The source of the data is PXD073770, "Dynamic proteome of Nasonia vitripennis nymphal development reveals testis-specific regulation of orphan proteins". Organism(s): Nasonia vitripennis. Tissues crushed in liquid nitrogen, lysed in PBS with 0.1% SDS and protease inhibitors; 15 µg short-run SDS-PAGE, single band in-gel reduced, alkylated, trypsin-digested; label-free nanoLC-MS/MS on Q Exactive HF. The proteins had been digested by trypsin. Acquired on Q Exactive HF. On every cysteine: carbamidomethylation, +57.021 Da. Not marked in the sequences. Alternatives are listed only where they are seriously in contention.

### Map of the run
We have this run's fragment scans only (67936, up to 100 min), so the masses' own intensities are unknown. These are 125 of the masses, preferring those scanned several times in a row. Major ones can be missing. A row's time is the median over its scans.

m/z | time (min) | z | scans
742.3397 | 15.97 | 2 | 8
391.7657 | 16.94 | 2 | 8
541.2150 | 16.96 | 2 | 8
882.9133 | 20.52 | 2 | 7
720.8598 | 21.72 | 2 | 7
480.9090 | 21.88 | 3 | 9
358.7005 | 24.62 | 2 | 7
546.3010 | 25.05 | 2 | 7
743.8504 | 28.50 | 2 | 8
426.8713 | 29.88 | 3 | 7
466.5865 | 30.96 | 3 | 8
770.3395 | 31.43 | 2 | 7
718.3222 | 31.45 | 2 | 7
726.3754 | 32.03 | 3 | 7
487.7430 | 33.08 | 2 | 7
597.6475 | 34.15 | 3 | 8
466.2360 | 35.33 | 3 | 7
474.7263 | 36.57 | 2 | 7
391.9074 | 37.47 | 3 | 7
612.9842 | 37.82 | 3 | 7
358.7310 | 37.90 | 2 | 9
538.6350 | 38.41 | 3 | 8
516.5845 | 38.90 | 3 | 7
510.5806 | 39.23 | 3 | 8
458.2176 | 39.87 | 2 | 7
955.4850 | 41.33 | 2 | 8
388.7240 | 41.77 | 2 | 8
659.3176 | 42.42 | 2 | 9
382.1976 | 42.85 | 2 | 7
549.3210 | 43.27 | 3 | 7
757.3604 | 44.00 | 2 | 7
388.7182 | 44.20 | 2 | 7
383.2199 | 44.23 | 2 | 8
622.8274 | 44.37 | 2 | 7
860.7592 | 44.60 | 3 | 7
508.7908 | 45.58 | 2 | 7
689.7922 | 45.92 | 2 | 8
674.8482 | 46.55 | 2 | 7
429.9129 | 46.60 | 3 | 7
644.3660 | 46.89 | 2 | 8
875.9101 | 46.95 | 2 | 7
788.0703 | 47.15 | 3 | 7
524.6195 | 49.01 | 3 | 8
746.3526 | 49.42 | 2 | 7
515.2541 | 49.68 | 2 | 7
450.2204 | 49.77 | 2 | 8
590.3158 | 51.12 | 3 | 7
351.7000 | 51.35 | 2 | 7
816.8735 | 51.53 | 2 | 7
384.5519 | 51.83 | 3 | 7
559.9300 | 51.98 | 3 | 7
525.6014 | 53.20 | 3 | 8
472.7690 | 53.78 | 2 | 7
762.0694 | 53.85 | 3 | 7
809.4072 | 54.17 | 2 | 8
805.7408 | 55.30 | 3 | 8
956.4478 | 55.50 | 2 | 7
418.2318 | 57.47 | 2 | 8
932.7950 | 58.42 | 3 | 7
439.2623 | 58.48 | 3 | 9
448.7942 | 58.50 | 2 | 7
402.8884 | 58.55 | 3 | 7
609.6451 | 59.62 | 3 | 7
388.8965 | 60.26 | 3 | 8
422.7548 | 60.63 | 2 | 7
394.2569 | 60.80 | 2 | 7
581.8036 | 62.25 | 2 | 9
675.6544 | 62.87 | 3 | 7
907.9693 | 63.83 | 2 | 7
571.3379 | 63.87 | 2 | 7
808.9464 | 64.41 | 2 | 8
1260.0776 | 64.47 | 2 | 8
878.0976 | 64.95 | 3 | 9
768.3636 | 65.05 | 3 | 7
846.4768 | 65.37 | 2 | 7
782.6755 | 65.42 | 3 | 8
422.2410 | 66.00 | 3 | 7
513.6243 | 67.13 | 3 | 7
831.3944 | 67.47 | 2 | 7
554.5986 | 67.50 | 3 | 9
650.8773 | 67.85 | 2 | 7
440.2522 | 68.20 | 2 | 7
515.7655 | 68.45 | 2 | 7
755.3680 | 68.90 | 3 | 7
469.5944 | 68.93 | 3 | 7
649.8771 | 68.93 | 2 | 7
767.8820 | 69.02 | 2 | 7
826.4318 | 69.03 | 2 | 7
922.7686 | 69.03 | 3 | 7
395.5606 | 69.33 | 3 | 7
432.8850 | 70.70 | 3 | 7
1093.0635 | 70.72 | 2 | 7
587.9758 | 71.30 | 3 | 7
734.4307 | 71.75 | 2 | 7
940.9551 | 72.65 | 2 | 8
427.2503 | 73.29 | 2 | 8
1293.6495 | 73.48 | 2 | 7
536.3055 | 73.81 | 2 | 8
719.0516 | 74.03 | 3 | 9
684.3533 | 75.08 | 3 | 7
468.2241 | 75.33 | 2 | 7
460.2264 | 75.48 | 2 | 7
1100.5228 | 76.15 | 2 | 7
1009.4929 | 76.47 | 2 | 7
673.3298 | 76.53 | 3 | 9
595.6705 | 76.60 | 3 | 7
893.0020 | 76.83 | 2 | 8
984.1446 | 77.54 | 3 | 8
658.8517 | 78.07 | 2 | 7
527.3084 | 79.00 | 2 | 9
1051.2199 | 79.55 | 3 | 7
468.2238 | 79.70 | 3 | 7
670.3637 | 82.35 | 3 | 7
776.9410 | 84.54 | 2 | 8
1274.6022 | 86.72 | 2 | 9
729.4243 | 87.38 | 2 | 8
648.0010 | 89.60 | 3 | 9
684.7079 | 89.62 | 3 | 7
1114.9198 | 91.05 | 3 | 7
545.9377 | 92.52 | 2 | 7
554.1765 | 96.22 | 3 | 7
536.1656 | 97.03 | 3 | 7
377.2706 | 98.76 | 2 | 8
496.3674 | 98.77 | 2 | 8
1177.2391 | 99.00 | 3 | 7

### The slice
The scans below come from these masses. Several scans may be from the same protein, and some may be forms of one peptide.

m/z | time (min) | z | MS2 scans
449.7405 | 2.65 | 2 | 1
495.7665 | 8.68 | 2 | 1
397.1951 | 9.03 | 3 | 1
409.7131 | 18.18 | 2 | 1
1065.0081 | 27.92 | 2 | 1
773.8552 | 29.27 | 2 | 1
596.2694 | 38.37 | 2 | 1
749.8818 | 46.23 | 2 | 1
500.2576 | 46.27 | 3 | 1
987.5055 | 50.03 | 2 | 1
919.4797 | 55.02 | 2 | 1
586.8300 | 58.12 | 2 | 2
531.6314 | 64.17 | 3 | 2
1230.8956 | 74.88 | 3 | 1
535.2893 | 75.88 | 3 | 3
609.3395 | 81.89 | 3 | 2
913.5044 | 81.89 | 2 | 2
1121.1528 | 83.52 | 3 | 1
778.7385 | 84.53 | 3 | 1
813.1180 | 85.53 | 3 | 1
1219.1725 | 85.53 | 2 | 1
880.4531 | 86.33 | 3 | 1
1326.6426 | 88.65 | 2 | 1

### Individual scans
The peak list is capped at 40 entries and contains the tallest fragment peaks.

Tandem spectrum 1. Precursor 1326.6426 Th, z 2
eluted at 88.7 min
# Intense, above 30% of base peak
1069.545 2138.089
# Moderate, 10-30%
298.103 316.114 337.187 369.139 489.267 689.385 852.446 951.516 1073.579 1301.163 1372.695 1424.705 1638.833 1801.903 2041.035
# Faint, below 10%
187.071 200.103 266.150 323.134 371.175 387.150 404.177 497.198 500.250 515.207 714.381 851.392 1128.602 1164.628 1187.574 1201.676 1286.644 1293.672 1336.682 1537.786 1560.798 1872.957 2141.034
Putative peptide: EGEAQPPAAYTIMENVVYSINVEK, probability 0.99
Protein: Dolichyl-diphosphooligosaccharide--protein glycosyltransferase 48 kDa subunit (100115033, A0A7M7G9I4)
Marked peaks:
187.071 → b2
200.103 → int. AQ
266.150 → int. PPA
298.103 → b3-H2O
316.114 → b3
337.187 → int. PPAA
369.139 → b4-H2O
387.150 → b4
489.267 → y4
497.198 → b5-H2O
500.250 → int. PPAAY
515.207 → b5
689.385 → y6
851.392 → b9
852.446 → y7
951.516 → y8
1069.545 → y19++
1164.628 → y10
1293.672 → y11
1424.705 → y12
1537.786 → y13
1638.833 → y14
1801.903 → y15
1872.957 → y16
2041.035 → y18
2138.089 → y19

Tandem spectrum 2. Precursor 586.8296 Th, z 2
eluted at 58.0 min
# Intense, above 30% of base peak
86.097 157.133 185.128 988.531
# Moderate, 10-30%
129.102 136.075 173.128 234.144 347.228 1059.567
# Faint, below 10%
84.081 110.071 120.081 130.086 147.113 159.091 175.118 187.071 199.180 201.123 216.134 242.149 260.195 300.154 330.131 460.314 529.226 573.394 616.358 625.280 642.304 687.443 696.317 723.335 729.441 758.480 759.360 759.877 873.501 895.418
Putative peptide: LADDANLLLSK, probability 0.99
Protein: Dolichyl-diphosphooligosaccharide--protein glycosyltransferase 48 kDa subunit (100115033, A0A7M7G9I4)
Marked peaks:
84.081 → Imm-K-NH3
86.097 → Imm-L/I
129.102 → y1-H2O
130.086 → y1-NH3
147.113 → y1
157.133 → a2
173.128 → int. LS-CO
185.128 → b2
187.071 → int. AD
201.123 → int. LS
216.134 → y2-H2O
234.144 → y2
300.154 → b3
347.228 → y3
460.314 → y4
573.394 → y5
687.443 → y6
696.317 → b7-NH3
758.480 → y7
873.501 → y8
988.531 → y9
1059.567 → y10

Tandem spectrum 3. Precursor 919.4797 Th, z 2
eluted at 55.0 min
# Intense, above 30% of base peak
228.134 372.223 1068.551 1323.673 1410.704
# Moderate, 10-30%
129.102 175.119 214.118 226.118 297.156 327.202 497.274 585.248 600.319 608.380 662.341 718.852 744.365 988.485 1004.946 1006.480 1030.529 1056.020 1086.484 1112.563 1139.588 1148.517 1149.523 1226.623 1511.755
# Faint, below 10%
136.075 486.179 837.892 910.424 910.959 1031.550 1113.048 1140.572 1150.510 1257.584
Putative peptide: LNVTSPSAPNIGSPMPQK, probability 0.99
Protein: Hepatocyte growth factor-regulated tyrosine kinase substrate (A0A7M7IKE6)
Marked peaks:
129.102 → y1-H2O
214.118 → int. NV
226.118 → int. PQ
228.134 → b2
327.202 → b3
372.223 → y3
497.274 → b5-H2O
600.319 → y5
662.341 → y13++
744.365 → y7
910.959 → precursor-NH3++
1068.551 → y10
1139.588 → y11
1226.623 → y12
1323.673 → y13
1410.704 → y14
1511.755 → y15

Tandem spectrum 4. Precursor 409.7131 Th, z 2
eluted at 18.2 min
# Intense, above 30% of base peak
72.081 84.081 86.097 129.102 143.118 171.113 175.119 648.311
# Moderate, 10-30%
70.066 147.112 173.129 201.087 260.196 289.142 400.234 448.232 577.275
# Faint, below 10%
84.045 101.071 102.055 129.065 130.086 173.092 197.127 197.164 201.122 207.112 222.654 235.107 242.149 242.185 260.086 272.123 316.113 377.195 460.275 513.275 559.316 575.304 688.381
Putative peptide: AVAEAMAR, probability 0.99
Protein: Dolichyl-diphosphooligosaccharide--protein glycosyltransferase 48 kDa subunit (100115033, A0A7M7G9I4)
Marked peaks:
72.081 → Imm-V
84.045 → Imm-E-H2O
102.055 → Imm-E
143.118 → a2
171.113 → b2
173.092 → int. AE-CO
175.119 → y1
201.087 → int. AE
242.149 → b3
272.123 → int. AEA
289.142 → y5++
377.195 → y3
448.232 → y4
577.275 → y5
648.311 → y6

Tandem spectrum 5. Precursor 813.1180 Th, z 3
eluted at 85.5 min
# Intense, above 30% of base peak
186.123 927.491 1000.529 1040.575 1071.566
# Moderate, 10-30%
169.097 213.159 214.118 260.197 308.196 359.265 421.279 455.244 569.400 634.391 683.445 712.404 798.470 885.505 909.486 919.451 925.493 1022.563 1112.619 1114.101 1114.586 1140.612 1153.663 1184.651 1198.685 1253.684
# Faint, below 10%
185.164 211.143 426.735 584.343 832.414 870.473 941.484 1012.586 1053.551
Putative peptide: NVPPLLYQGTGLIADSDNPLVLK, probability 0.99
Protein: Dolichyl-diphosphooligosaccharide--protein glycosyltransferase 48 kDa subunit (100115033, A0A7M7G9I4)
Marked peaks:
185.164 → int. LV-CO
186.123 → a2
211.143 → int. PL
213.159 → int. LV
214.118 → b2
260.197 → y2
308.196 → int. PPL
359.265 → y3
421.279 → int. PPLL
569.400 → y5
584.343 → int. PPLLY
634.391 → b6
683.445 → y6
712.404 → int. PPLLYQ
798.470 → y7
885.505 → y8
1000.529 → y9
1053.551 → y10-H2O
1071.566 → y10
1112.619 → y21++
1140.612 → b11
1184.651 → y11
1253.684 → b12

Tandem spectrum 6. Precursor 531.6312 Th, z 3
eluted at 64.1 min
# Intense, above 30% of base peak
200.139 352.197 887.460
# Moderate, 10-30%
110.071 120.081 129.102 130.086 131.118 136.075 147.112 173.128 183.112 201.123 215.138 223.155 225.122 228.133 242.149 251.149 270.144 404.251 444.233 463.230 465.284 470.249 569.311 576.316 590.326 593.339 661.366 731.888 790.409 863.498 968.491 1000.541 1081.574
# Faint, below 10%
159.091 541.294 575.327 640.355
Putative peptide: LQTLHIPEAWGTVK, probability 0.99
Protein: CD109 antigen (A0A7M7QNJ2)
Marked peaks:
110.071 → Imm-H
129.102 → y1-H2O
130.086 → y1-NH3
147.112 → y1
159.091 → Imm-W
173.128 → int. TV-CO
183.112 → int. TV-H2O
201.123 → int. TV
215.138 → int. TL
223.155 → int. LH-CO
225.122 → b2-NH3
242.149 → b2
251.149 → int. LH
352.197 → int. TLH
404.251 → y4
444.233 → y8++
465.284 → int. TLHI
569.311 → y10++
575.327 → b5-H2O
576.316 → b5-NH3
590.326 → y5
593.339 → b5
661.366 → y6
731.888 → y13-NH3++
790.409 → y7
887.460 → y8
1000.541 → y9
Looks chimeric with: NLTSVIAEQAVWHK [z=3] - b2 228.133, y3 470.249, y5 640.355, y8 968.491, y9 1081.574

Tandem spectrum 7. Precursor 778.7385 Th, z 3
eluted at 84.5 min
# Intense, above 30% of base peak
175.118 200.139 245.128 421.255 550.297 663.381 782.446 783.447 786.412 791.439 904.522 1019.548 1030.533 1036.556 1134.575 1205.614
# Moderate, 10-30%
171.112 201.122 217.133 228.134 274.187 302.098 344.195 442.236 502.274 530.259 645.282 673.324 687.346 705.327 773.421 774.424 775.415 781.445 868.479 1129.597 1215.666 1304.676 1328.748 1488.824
Putative peptide: LSGDKWVPFVADDLQLEFVR, probability 0.90
Protein: Dolichyl-diphosphooligosaccharide--protein glycosyltransferase 48 kDa subunit (100115033, A0A7M7G9I4)
Marked peaks:
171.112 → int. VA
175.118 → y1
201.122 → b2
217.133 → int. PF-CO
245.128 → int. PF
274.187 → y2
302.098 → int. ADD
344.195 → int. VPF
421.255 → y3
442.236 → b8++
530.259 → int. PFVAD
550.297 → y4
645.282 → int. PFVADD
663.381 → y5
687.346 → b6
773.421 → y6-H2O
786.412 → b7
791.439 → y6
904.522 → y7
1019.548 → y8
1030.533 → b9
1129.597 → b10
1134.575 → y9
1205.614 → y10
1304.676 → y11

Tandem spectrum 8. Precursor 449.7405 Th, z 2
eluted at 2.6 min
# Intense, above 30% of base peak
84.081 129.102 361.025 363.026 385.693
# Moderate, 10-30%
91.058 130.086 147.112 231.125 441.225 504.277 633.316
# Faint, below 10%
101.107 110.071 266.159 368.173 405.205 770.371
Putative peptide: KHEVSGNK, probability 0.98
Protein: Dolichyl-diphosphooligosaccharide--protein glycosyltransferase 48 kDa subunit (100115033, A0A7M7G9I4)
Marked peaks:
84.081 → Imm-K-NH3
101.107 → a1
110.071 → Imm-H
129.102 → y1-H2O
130.086 → y1-NH3
147.112 → y1
266.159 → b2
368.173 → b7-NH3++
385.693 → y7++
405.205 → y4
441.225 → precursor-NH3++
504.277 → y5
633.316 → y6
770.371 → y7

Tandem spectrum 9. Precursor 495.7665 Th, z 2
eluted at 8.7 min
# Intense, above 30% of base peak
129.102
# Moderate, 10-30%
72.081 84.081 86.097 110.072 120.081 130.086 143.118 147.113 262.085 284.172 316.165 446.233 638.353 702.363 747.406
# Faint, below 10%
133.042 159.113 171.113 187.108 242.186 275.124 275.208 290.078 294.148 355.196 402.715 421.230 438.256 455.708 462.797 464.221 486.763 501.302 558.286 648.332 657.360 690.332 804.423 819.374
Putative peptide: VSFVHHHK, probability 0.99
Protein: Dolichyl-diphosphooligosaccharide--protein glycosyltransferase 48 kDa subunit (100115033, A0A7M7G9I4)
Marked peaks:
72.081 → Imm-V
84.081 → Imm-K-NH3
110.072 → Imm-H
120.081 → Imm-F
129.102 → y1-H2O
130.086 → y1-NH3
147.113 → y1
159.113 → a2
187.108 → b2
284.172 → y2
316.165 → b3-H2O
402.715 → y6++
421.230 → y3
446.233 → y7++
486.763 → precursor-H2O++
558.286 → y4
657.360 → y5
804.423 → y6

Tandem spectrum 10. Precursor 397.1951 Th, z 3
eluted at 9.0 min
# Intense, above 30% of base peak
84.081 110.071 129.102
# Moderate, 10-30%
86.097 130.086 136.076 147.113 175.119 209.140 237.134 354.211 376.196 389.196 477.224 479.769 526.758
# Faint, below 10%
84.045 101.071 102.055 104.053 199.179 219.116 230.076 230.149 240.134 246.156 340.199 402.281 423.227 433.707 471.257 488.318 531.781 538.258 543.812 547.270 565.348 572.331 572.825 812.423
Putative peptide: HVSN[Deamidated]GRYEAR, probability 0.99
Protein: Dolichyl-diphosphooligosaccharide--protein glycosyltransferase 48 kDa subunit (100115033, A0A7M7G9I4)
Marked peaks:
84.045 → Imm-E-H2O
102.055 → Imm-E
110.071 → Imm-H
136.076 → Imm-Y
175.119 → y1
209.140 → a2
237.134 → b2
246.156 → y2
376.196 → y6++
433.707 → y7++
477.224 → y8++
526.758 → y9++
538.258 → y4

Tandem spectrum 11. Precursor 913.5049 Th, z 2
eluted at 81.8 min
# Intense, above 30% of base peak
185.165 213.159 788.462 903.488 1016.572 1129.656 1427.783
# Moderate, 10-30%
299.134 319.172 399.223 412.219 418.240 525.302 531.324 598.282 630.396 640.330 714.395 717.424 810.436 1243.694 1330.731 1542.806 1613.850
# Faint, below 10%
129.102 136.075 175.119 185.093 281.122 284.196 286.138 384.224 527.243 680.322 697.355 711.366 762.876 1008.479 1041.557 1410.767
Putative peptide: IVADPSNLIDASVIVGSR, probability 0.99
Protein: Dolichyl-diphosphooligosaccharide--protein glycosyltransferase 48 kDa subunit (100115033, A0A7M7G9I4)
Marked peaks:
175.119 → y1
185.093 → int. PS
185.165 → a2
213.159 → b2
281.122 → int. PSN-H2O
284.196 → b3
286.138 → int. VAD
299.134 → int. PSN
319.172 → y3
399.223 → b4
412.219 → int. PSNL
418.240 → y4
525.302 → int. PSNLI
531.324 → y5
630.396 → y6
640.330 → int. PSNLID
680.322 → b7-NH3
697.355 → b7
714.395 → y14++
717.424 → y7
788.462 → y8
810.436 → b8
903.488 → y9
1016.572 → y10
1129.656 → y11
1243.694 → y12
1330.731 → y13
1410.767 → y14-NH3
1427.783 → y14
1542.806 → y15
1613.850 → y16

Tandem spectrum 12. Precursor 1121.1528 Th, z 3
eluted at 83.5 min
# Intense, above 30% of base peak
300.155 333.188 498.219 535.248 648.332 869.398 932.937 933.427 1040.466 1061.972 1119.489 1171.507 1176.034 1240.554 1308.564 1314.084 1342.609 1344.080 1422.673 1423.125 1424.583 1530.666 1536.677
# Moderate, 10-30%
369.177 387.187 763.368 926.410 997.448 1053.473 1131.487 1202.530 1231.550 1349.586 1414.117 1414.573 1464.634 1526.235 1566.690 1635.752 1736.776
Putative peptide: DLASECGFEIDEEGATVIDHMNYDISDTGR with an M+2 precursor, probability 0.99
Protein: Dolichyl-diphosphooligosaccharide--protein glycosyltransferase 48 kDa subunit (100115033, A0A7M7G9I4)
Marked peaks:
300.155 → b3
333.188 → y3
369.177 → b4-H2O
387.187 → b4
498.219 → b5-H2O
535.248 → y5
648.332 → y6
763.368 → y7
926.410 → y8
932.937 → y17++
997.448 → y18++
1040.466 → y9
1053.473 → y19-NH3++
1061.972 → y19++
1119.489 → y20++
1171.507 → y10
1176.034 → y21++
1231.550 → y22-H2O++
1240.554 → y22++
1308.564 → y11
1314.084 → y23++
1342.609 → y24++
1414.117 → y25-NH3++
1530.666 → y27++
1536.677 → y13
1635.752 → y14
1736.776 → y15

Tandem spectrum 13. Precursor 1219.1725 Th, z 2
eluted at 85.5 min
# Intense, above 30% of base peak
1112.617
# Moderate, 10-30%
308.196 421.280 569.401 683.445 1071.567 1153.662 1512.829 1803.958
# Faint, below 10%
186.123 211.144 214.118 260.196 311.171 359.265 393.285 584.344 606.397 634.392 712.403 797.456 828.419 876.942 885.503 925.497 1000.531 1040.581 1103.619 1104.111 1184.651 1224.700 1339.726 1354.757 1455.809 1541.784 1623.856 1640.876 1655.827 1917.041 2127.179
Same neutral mass as scan 5, at another charge and at about the same time. Shared peaks include scan 5's y3, y5, y6, y8, y9, y10, y11 and y21++.
Putative peptide: NVPPLLYQGTGLIADSDNPLVLK, probability 0.99
Protein: Dolichyl-diphosphooligosaccharide--protein glycosyltransferase 48 kDa subunit (100115033, A0A7M7G9I4)
Marked peaks:
186.123 → a2
211.144 → int. PL
214.118 → b2
260.196 → y2
308.196 → int. PPL
311.171 → b3
359.265 → y3
421.280 → int. PPLL
569.401 → y5
584.344 → int. PPLLY
606.397 → a6
634.392 → b6
683.445 → y6
712.403 → int. PPLLYQ
797.456 → b7
885.503 → y8
1000.531 → y9
1071.567 → y10
1104.111 → y21-NH3++
1112.617 → y21++
1184.651 → y11
1354.757 → y13
1455.809 → y14
1512.829 → y15
1623.856 → y16-NH3
1640.876 → y16
1803.958 → y17
1917.041 → y18
2127.179 → y20

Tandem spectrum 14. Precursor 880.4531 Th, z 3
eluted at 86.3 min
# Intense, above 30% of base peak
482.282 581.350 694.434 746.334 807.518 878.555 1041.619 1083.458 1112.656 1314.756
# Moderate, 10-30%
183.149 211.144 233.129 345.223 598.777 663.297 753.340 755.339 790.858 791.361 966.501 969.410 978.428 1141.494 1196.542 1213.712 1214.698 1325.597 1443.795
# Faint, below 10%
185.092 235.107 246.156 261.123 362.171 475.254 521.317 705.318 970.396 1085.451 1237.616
Putative peptide: LPYTYDSENIETTAYALLVHVAR, probability 0.95
Protein: CD109 antigen (A0A7M7QNJ2)
Marked peaks:
183.149 → a2
211.144 → b2
233.129 → y4-NH3++
235.107 → int. AY
246.156 → y2
261.123 → int. PY
345.223 → y3
362.171 → int. PYT
475.254 → b4
482.282 → y4
521.317 → y9++
581.350 → y5
694.434 → y6
753.340 → b6
807.518 → y7
878.555 → y8
969.410 → b8
1041.619 → y9
1083.458 → b9
1112.656 → y10
1196.542 → b10
1213.712 → y11
1314.756 → y12
1325.597 → b11
1443.795 → y13

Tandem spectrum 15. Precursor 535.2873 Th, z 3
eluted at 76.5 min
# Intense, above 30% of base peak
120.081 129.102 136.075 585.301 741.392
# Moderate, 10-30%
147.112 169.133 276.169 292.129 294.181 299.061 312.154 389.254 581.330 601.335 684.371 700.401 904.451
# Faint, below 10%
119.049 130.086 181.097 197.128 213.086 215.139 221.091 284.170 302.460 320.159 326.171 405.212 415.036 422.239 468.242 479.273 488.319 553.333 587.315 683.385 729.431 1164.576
Putative peptide: FKIPDVYGVYQFK, probability 0.99
Protein: Dolichyl-diphosphooligosaccharide--protein glycosyltransferase 48 kDa subunit (100115033, A0A7M7G9I4)
Marked peaks:
120.081 → Imm-F
129.102 → y1-H2O
130.086 → y1-NH3
136.075 → Imm-Y
147.112 → y1
213.086 → int. PD
221.091 → int. YG
276.169 → b2
292.129 → int. YQ
294.181 → y2
312.154 → int. PDV
320.159 → int. VYG
326.171 → int. IPD
389.254 → b3
405.212 → y3-NH3
422.239 → y3
585.301 → y4
601.335 → b5
684.371 → y5
700.401 → b6
741.392 → y6
904.451 → y7

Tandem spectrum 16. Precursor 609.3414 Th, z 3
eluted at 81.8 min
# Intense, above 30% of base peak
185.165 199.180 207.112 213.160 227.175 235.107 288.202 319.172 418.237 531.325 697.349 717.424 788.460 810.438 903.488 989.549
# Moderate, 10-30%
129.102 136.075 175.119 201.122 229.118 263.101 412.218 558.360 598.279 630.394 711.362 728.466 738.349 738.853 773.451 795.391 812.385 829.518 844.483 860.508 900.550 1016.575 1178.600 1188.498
Same neutral mass as scan 11, at another charge and at about the same time. The peaks in common include scan 11's y3, y4, y5, y6, y7, y8, y9 and y10.
Putative peptide: IVADPSNLIDASVIVGSR, probability 0.99
Protein: Dolichyl-diphosphooligosaccharide--protein glycosyltransferase 48 kDa subunit (100115033, A0A7M7G9I4)
Marked peaks:
175.119 → y1
185.165 → a2
199.180 → int. LI-CO
201.122 → int. ID-CO
213.160 → b2
227.175 → int. LI
229.118 → int. ID
319.172 → y3
412.218 → int. PSNL
418.237 → y4
531.325 → y5
630.394 → y6
697.349 → b7
717.424 → y7
788.460 → y8
810.438 → b8
903.488 → y9
1016.575 → y10
1178.600 → b12-H2O

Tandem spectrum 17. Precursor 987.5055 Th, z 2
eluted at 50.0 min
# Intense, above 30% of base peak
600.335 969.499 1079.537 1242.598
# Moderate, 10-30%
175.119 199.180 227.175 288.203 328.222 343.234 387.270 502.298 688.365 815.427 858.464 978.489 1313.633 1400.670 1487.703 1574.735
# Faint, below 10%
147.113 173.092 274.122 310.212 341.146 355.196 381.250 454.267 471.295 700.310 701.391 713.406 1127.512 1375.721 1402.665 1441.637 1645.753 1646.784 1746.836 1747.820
Putative peptide: LLTASSSAYTYNTEQPVK with an M+1 precursor, probability 0.99
Protein: Dolichyl-diphosphooligosaccharide--protein glycosyltransferase 48 kDa subunit (100115033, A0A7M7G9I4)
Marked peaks:
147.113 → y1
173.092 → int. TA
199.180 → a2
227.175 → b2
310.212 → b3-H2O
328.222 → b3
343.234 → y3
381.250 → b4-H2O
454.267 → y4-NH3
471.295 → y4
600.335 → y5
815.427 → y7
978.489 → y8
1079.537 → y9
1242.598 → y10
1313.633 → y11
1400.670 → y12
1487.703 → y13
1574.735 → y14

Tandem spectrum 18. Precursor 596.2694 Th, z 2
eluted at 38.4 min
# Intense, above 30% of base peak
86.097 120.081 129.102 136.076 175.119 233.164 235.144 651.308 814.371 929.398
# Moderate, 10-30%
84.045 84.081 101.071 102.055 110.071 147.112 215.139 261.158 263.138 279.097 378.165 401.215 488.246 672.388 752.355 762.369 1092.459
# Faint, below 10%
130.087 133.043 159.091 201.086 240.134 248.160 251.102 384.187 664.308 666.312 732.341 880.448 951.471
Putative peptide: VYDYYSPER, probability 0.99
Protein: CD109 antigen (A0A7M7QNJ2)
Marked peaks:
84.045 → Imm-E-H2O
102.055 → Imm-E
136.076 → Imm-Y
175.119 → y1
235.144 → a2
251.102 → int. YS
263.138 → b2
279.097 → int. YD
378.165 → b3
384.187 → y3-NH3
401.215 → y3
488.246 → y4
651.308 → y5
814.371 → y6
929.398 → y7
1092.459 → y8

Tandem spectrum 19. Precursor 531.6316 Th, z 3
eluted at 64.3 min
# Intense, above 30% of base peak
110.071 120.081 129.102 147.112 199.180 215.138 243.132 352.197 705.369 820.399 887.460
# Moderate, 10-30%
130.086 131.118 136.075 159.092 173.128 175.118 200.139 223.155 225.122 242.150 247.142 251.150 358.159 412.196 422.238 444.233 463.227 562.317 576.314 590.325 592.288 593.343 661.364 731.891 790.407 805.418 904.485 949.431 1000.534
Same precursor as scan 6 and at about the same time. Recurring here: that scan's b5, y1, y5, y6, y7, y8, y8++ and y9.
Putative peptide: LQTLHIPEAWGTVK, probability 0.99
Protein: CD109 antigen (A0A7M7QNJ2)
Marked peaks:
110.071 → Imm-H
129.102 → y1-H2O
130.086 → y1-NH3
147.112 → y1
159.092 → Imm-W
225.122 → b2-NH3
242.150 → b2
352.197 → int. TLH
444.233 → y8++
576.314 → b5-NH3
590.325 → y5
593.343 → b5
661.364 → y6
731.891 → y13-NH3++
790.407 → y7
887.460 → y8
1000.534 → y9

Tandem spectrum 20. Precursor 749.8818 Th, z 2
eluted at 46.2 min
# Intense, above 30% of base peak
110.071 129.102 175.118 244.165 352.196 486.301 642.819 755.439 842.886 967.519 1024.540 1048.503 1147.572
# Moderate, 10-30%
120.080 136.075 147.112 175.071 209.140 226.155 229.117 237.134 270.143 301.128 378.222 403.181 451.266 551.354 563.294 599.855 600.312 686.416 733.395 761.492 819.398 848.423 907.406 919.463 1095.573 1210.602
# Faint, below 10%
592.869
Putative peptide: TLHVEADGLPQYR, probability 0.90
Protein: CD109 antigen (A0A7M7QNJ2)
Marked peaks:
110.071 → Imm-H
136.075 → Imm-Y
175.118 → y1
352.196 → b3
451.266 → b4
563.294 → y4
642.819 → y11++
733.395 → y6
848.423 → y7
919.463 → y8
1048.503 → y9
1147.572 → y10
Looks chimeric with: SSLDAGPDPTAPITR [z=2] - b2 175.071, b4 403.181, y4 486.301, y7 755.439, y9 967.519, y10 1024.540, y11 1095.573, y12 1210.602

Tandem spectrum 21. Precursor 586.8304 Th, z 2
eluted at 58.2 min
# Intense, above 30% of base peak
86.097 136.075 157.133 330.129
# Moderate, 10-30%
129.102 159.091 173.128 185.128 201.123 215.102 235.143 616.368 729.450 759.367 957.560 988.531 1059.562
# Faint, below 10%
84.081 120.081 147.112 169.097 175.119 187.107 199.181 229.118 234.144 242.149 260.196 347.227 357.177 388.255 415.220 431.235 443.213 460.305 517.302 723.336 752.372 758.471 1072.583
The same precursor as scan 2 and at about the same time. Shared peaks include scan 2's b2, y1, y2, y3, y4, y7, y9 and y10.
Putative peptide: LADDANLLLSK, probability 0.99
Protein: Dolichyl-diphosphooligosaccharide--protein glycosyltransferase 48 kDa subunit (100115033, A0A7M7G9I4)
Marked peaks:
84.081 → Imm-K-NH3
86.097 → Imm-L/I
129.102 → y1-H2O
147.112 → y1
157.133 → a2
185.128 → b2
234.144 → y2
347.227 → y3
460.305 → y4
758.471 → y7
988.531 → y9
1059.562 → y10
Looks chimeric with: VDDIIVEQIK [z=2] - b2 215.102, y2 260.196, b3 330.129, y3 388.255, b4 443.213, y5 616.368, y6 729.450, y8 957.560, y9 1072.583

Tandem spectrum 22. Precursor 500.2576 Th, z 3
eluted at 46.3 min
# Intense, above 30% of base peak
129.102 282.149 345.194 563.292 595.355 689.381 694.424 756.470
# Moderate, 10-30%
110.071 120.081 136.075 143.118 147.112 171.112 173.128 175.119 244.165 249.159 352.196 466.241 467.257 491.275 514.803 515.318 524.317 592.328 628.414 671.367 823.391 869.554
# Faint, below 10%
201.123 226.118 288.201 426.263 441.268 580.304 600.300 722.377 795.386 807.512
Same neutral mass as scan 20, in a different charge state and at about the same time. Shared peaks include that scan's b3, y1 and y4.
Putative peptide: TLHVEADGLPQYR, probability 0.99
Protein: CD109 antigen (A0A7M7QNJ2)
Marked peaks:
110.071 → Imm-H
136.075 → Imm-Y
175.119 → y1
282.149 → y4++
352.196 → b3
466.241 → y3
563.292 → y4
580.304 → b5
823.391 → b8
Looks chimeric with: KPAGGIAVLPTGSLSK [z=3] - y1 147.112, b6 524.317, y6 592.328, b7 595.355, y7 689.381, b8 694.424

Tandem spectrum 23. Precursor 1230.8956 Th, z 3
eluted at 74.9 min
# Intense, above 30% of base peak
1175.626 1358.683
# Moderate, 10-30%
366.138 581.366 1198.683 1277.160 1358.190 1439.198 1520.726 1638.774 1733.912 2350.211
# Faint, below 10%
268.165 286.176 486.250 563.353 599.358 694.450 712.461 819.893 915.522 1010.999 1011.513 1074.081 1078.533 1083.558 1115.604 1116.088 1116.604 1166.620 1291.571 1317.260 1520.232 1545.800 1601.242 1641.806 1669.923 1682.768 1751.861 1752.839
Putative peptide: no confident match

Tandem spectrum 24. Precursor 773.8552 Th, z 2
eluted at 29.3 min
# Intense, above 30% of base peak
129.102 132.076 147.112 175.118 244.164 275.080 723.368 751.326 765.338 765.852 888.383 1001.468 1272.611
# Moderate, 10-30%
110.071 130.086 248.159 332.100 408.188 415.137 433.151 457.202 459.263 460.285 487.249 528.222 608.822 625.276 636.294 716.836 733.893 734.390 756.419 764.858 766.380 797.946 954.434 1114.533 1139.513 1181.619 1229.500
Putative peptide: NCGTLIHDEVCTK, probability 0.99
Protein: Hepatocyte growth factor-regulated tyrosine kinase substrate (A0A7M7IKE6)
Marked peaks:
110.071 → Imm-H
129.102 → y1-H2O
130.086 → y1-NH3
147.112 → y1
248.159 → y2
275.080 → b2
332.100 → b3
408.188 → y3
415.137 → b4-H2O
433.151 → b4
528.222 → b5-H2O
636.294 → y5
716.836 → y12++
751.326 → y6
765.338 → precursor-NH3++
888.383 → y7
1001.468 → y8
1139.513 → b10
1272.611 → y11

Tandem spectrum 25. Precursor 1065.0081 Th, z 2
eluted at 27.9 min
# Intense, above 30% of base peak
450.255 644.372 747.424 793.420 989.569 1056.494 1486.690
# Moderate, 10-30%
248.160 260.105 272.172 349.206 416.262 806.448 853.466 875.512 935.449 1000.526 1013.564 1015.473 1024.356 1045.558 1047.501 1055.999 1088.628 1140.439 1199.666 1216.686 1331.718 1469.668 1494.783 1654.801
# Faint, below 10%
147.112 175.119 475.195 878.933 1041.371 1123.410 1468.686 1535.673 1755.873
Putative peptide: VCNTCYDQVNKPTVTTTK, probability 0.99
Protein: Hepatocyte growth factor-regulated tyrosine kinase substrate (A0A7M7IKE6)
Marked peaks:
147.112 → y1
248.160 → y2
260.105 → b2
349.206 → y3
450.255 → y4
475.195 → b4
747.424 → y7
875.512 → y8
935.449 → y16++
989.569 → y9
1015.473 → y17++
1024.356 → b8-NH3
1041.371 → b8
1055.999 → precursor-H2O++
1056.494 → precursor-NH3++
1088.628 → y10
1123.410 → b9-NH3
1140.439 → b9
1199.666 → y11-NH3
1216.686 → y11
1331.718 → y12
1494.783 → y13
1654.801 → y14
1755.873 → y15

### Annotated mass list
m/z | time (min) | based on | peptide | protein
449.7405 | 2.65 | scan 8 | KHEVSGNK | Dolichyl-diphosphooligosaccharide--protein glycosyltransferase 48 kDa subunit (A0A7M7G9I4)
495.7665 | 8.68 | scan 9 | VSFVHHHK | Dolichyl-diphosphooligosaccharide--protein glycosyltransferase 48 kDa subunit (A0A7M7G9I4)
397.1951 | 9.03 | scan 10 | HVSN[Deamidated]GRYEAR | Dolichyl-diphosphooligosaccharide--protein glycosyltransferase 48 kDa subunit (A0A7M7G9I4)
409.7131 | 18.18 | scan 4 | AVAEAMAR | Dolichyl-diphosphooligosaccharide--protein glycosyltransferase 48 kDa subunit (A0A7M7G9I4)
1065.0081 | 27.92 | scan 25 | VCNTCYDQVNKPTVTTTK | Hepatocyte growth factor-regulated tyrosine kinase substrate (A0A7M7IKE6)
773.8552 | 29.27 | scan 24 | NCGTLIHDEVCTK | Hepatocyte growth factor-regulated tyrosine kinase substrate (A0A7M7IKE6)
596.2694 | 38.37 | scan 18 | VYDYYSPER | CD109 antigen (A0A7M7QNJ2)
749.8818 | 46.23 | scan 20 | TLHVEADGLPQYR | CD109 antigen (A0A7M7QNJ2)
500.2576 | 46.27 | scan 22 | TLHVEADGLPQYR | CD109 antigen (A0A7M7QNJ2)
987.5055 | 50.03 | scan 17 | LLTASSSAYTYNTEQPVK with an M+1 precursor | Dolichyl-diphosphooligosaccharide--protein glycosyltransferase 48 kDa subunit (A0A7M7G9I4)
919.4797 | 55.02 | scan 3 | LNVTSPSAPNIGSPMPQK | Hepatocyte growth factor-regulated tyrosine kinase substrate (A0A7M7IKE6)
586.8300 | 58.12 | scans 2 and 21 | LADDANLLLSK | Dolichyl-diphosphooligosaccharide--protein glycosyltransferase 48 kDa subunit (A0A7M7G9I4)
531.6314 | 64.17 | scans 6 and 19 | LQTLHIPEAWGTVK | CD109 antigen (A0A7M7QNJ2)
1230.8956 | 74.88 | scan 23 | no label | -
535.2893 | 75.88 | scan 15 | FKIPDVYGVYQFK | Dolichyl-diphosphooligosaccharide--protein glycosyltransferase 48 kDa subunit (A0A7M7G9I4)
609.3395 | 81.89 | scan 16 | IVADPSNLIDASVIVGSR | Dolichyl-diphosphooligosaccharide--protein glycosyltransferase 48 kDa subunit (A0A7M7G9I4)
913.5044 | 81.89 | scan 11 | IVADPSNLIDASVIVGSR | Dolichyl-diphosphooligosaccharide--protein glycosyltransferase 48 kDa subunit (A0A7M7G9I4)
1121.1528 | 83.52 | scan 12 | DLASECGFEIDEEGATVIDHMNYDISDTGR with an M+2 precursor | Dolichyl-diphosphooligosaccharide--protein glycosyltransferase 48 kDa subunit (A0A7M7G9I4)
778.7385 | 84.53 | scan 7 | LSGDKWVPFVADDLQLEFVR | Dolichyl-diphosphooligosaccharide--protein glycosyltransferase 48 kDa subunit (A0A7M7G9I4)
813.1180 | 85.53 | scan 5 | NVPPLLYQGTGLIADSDNPLVLK | Dolichyl-diphosphooligosaccharide--protein glycosyltransferase 48 kDa subunit (A0A7M7G9I4)
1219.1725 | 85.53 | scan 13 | NVPPLLYQGTGLIADSDNPLVLK | Dolichyl-diphosphooligosaccharide--protein glycosyltransferase 48 kDa subunit (A0A7M7G9I4)
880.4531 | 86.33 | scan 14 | LPYTYDSENIETTAYALLVHVAR | CD109 antigen (A0A7M7QNJ2)
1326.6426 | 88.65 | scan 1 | EGEAQPPAAYTIMENVVYSINVEK | Dolichyl-diphosphooligosaccharide--protein glycosyltransferase 48 kDa subunit (A0A7M7G9I4)

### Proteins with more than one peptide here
- Scans 1, 2, 4, 5, 7, 8, 9, 10, 11, 12, 13, 15, 16, 17 and 21: 12 peptides of Dolichyl-diphosphooligosaccharide--protein glycosyltransferase 48 kDa subunit (100115033, A0A7M7G9I4). These scans cover residues 55-65, 117-146, 150-208, 258-273, 284-335 and 346-368 of its 435 residues.
- Scans 3, 24 and 25: 3 peptides of Hepatocyte growth factor-regulated tyrosine kinase substrate (A0A7M7IKE6). These scans cover residues 77-89, 214-231 and 348-365 of its 885 residues.
- Scans 6, 14, 18, 19, 20 and 22: 4 peptides of CD109 antigen (A0A7M7QNJ2). These scans cover residues 1022-1034, 1361-1383, 1459-1472 and 1615-1623 of its 1684 residues.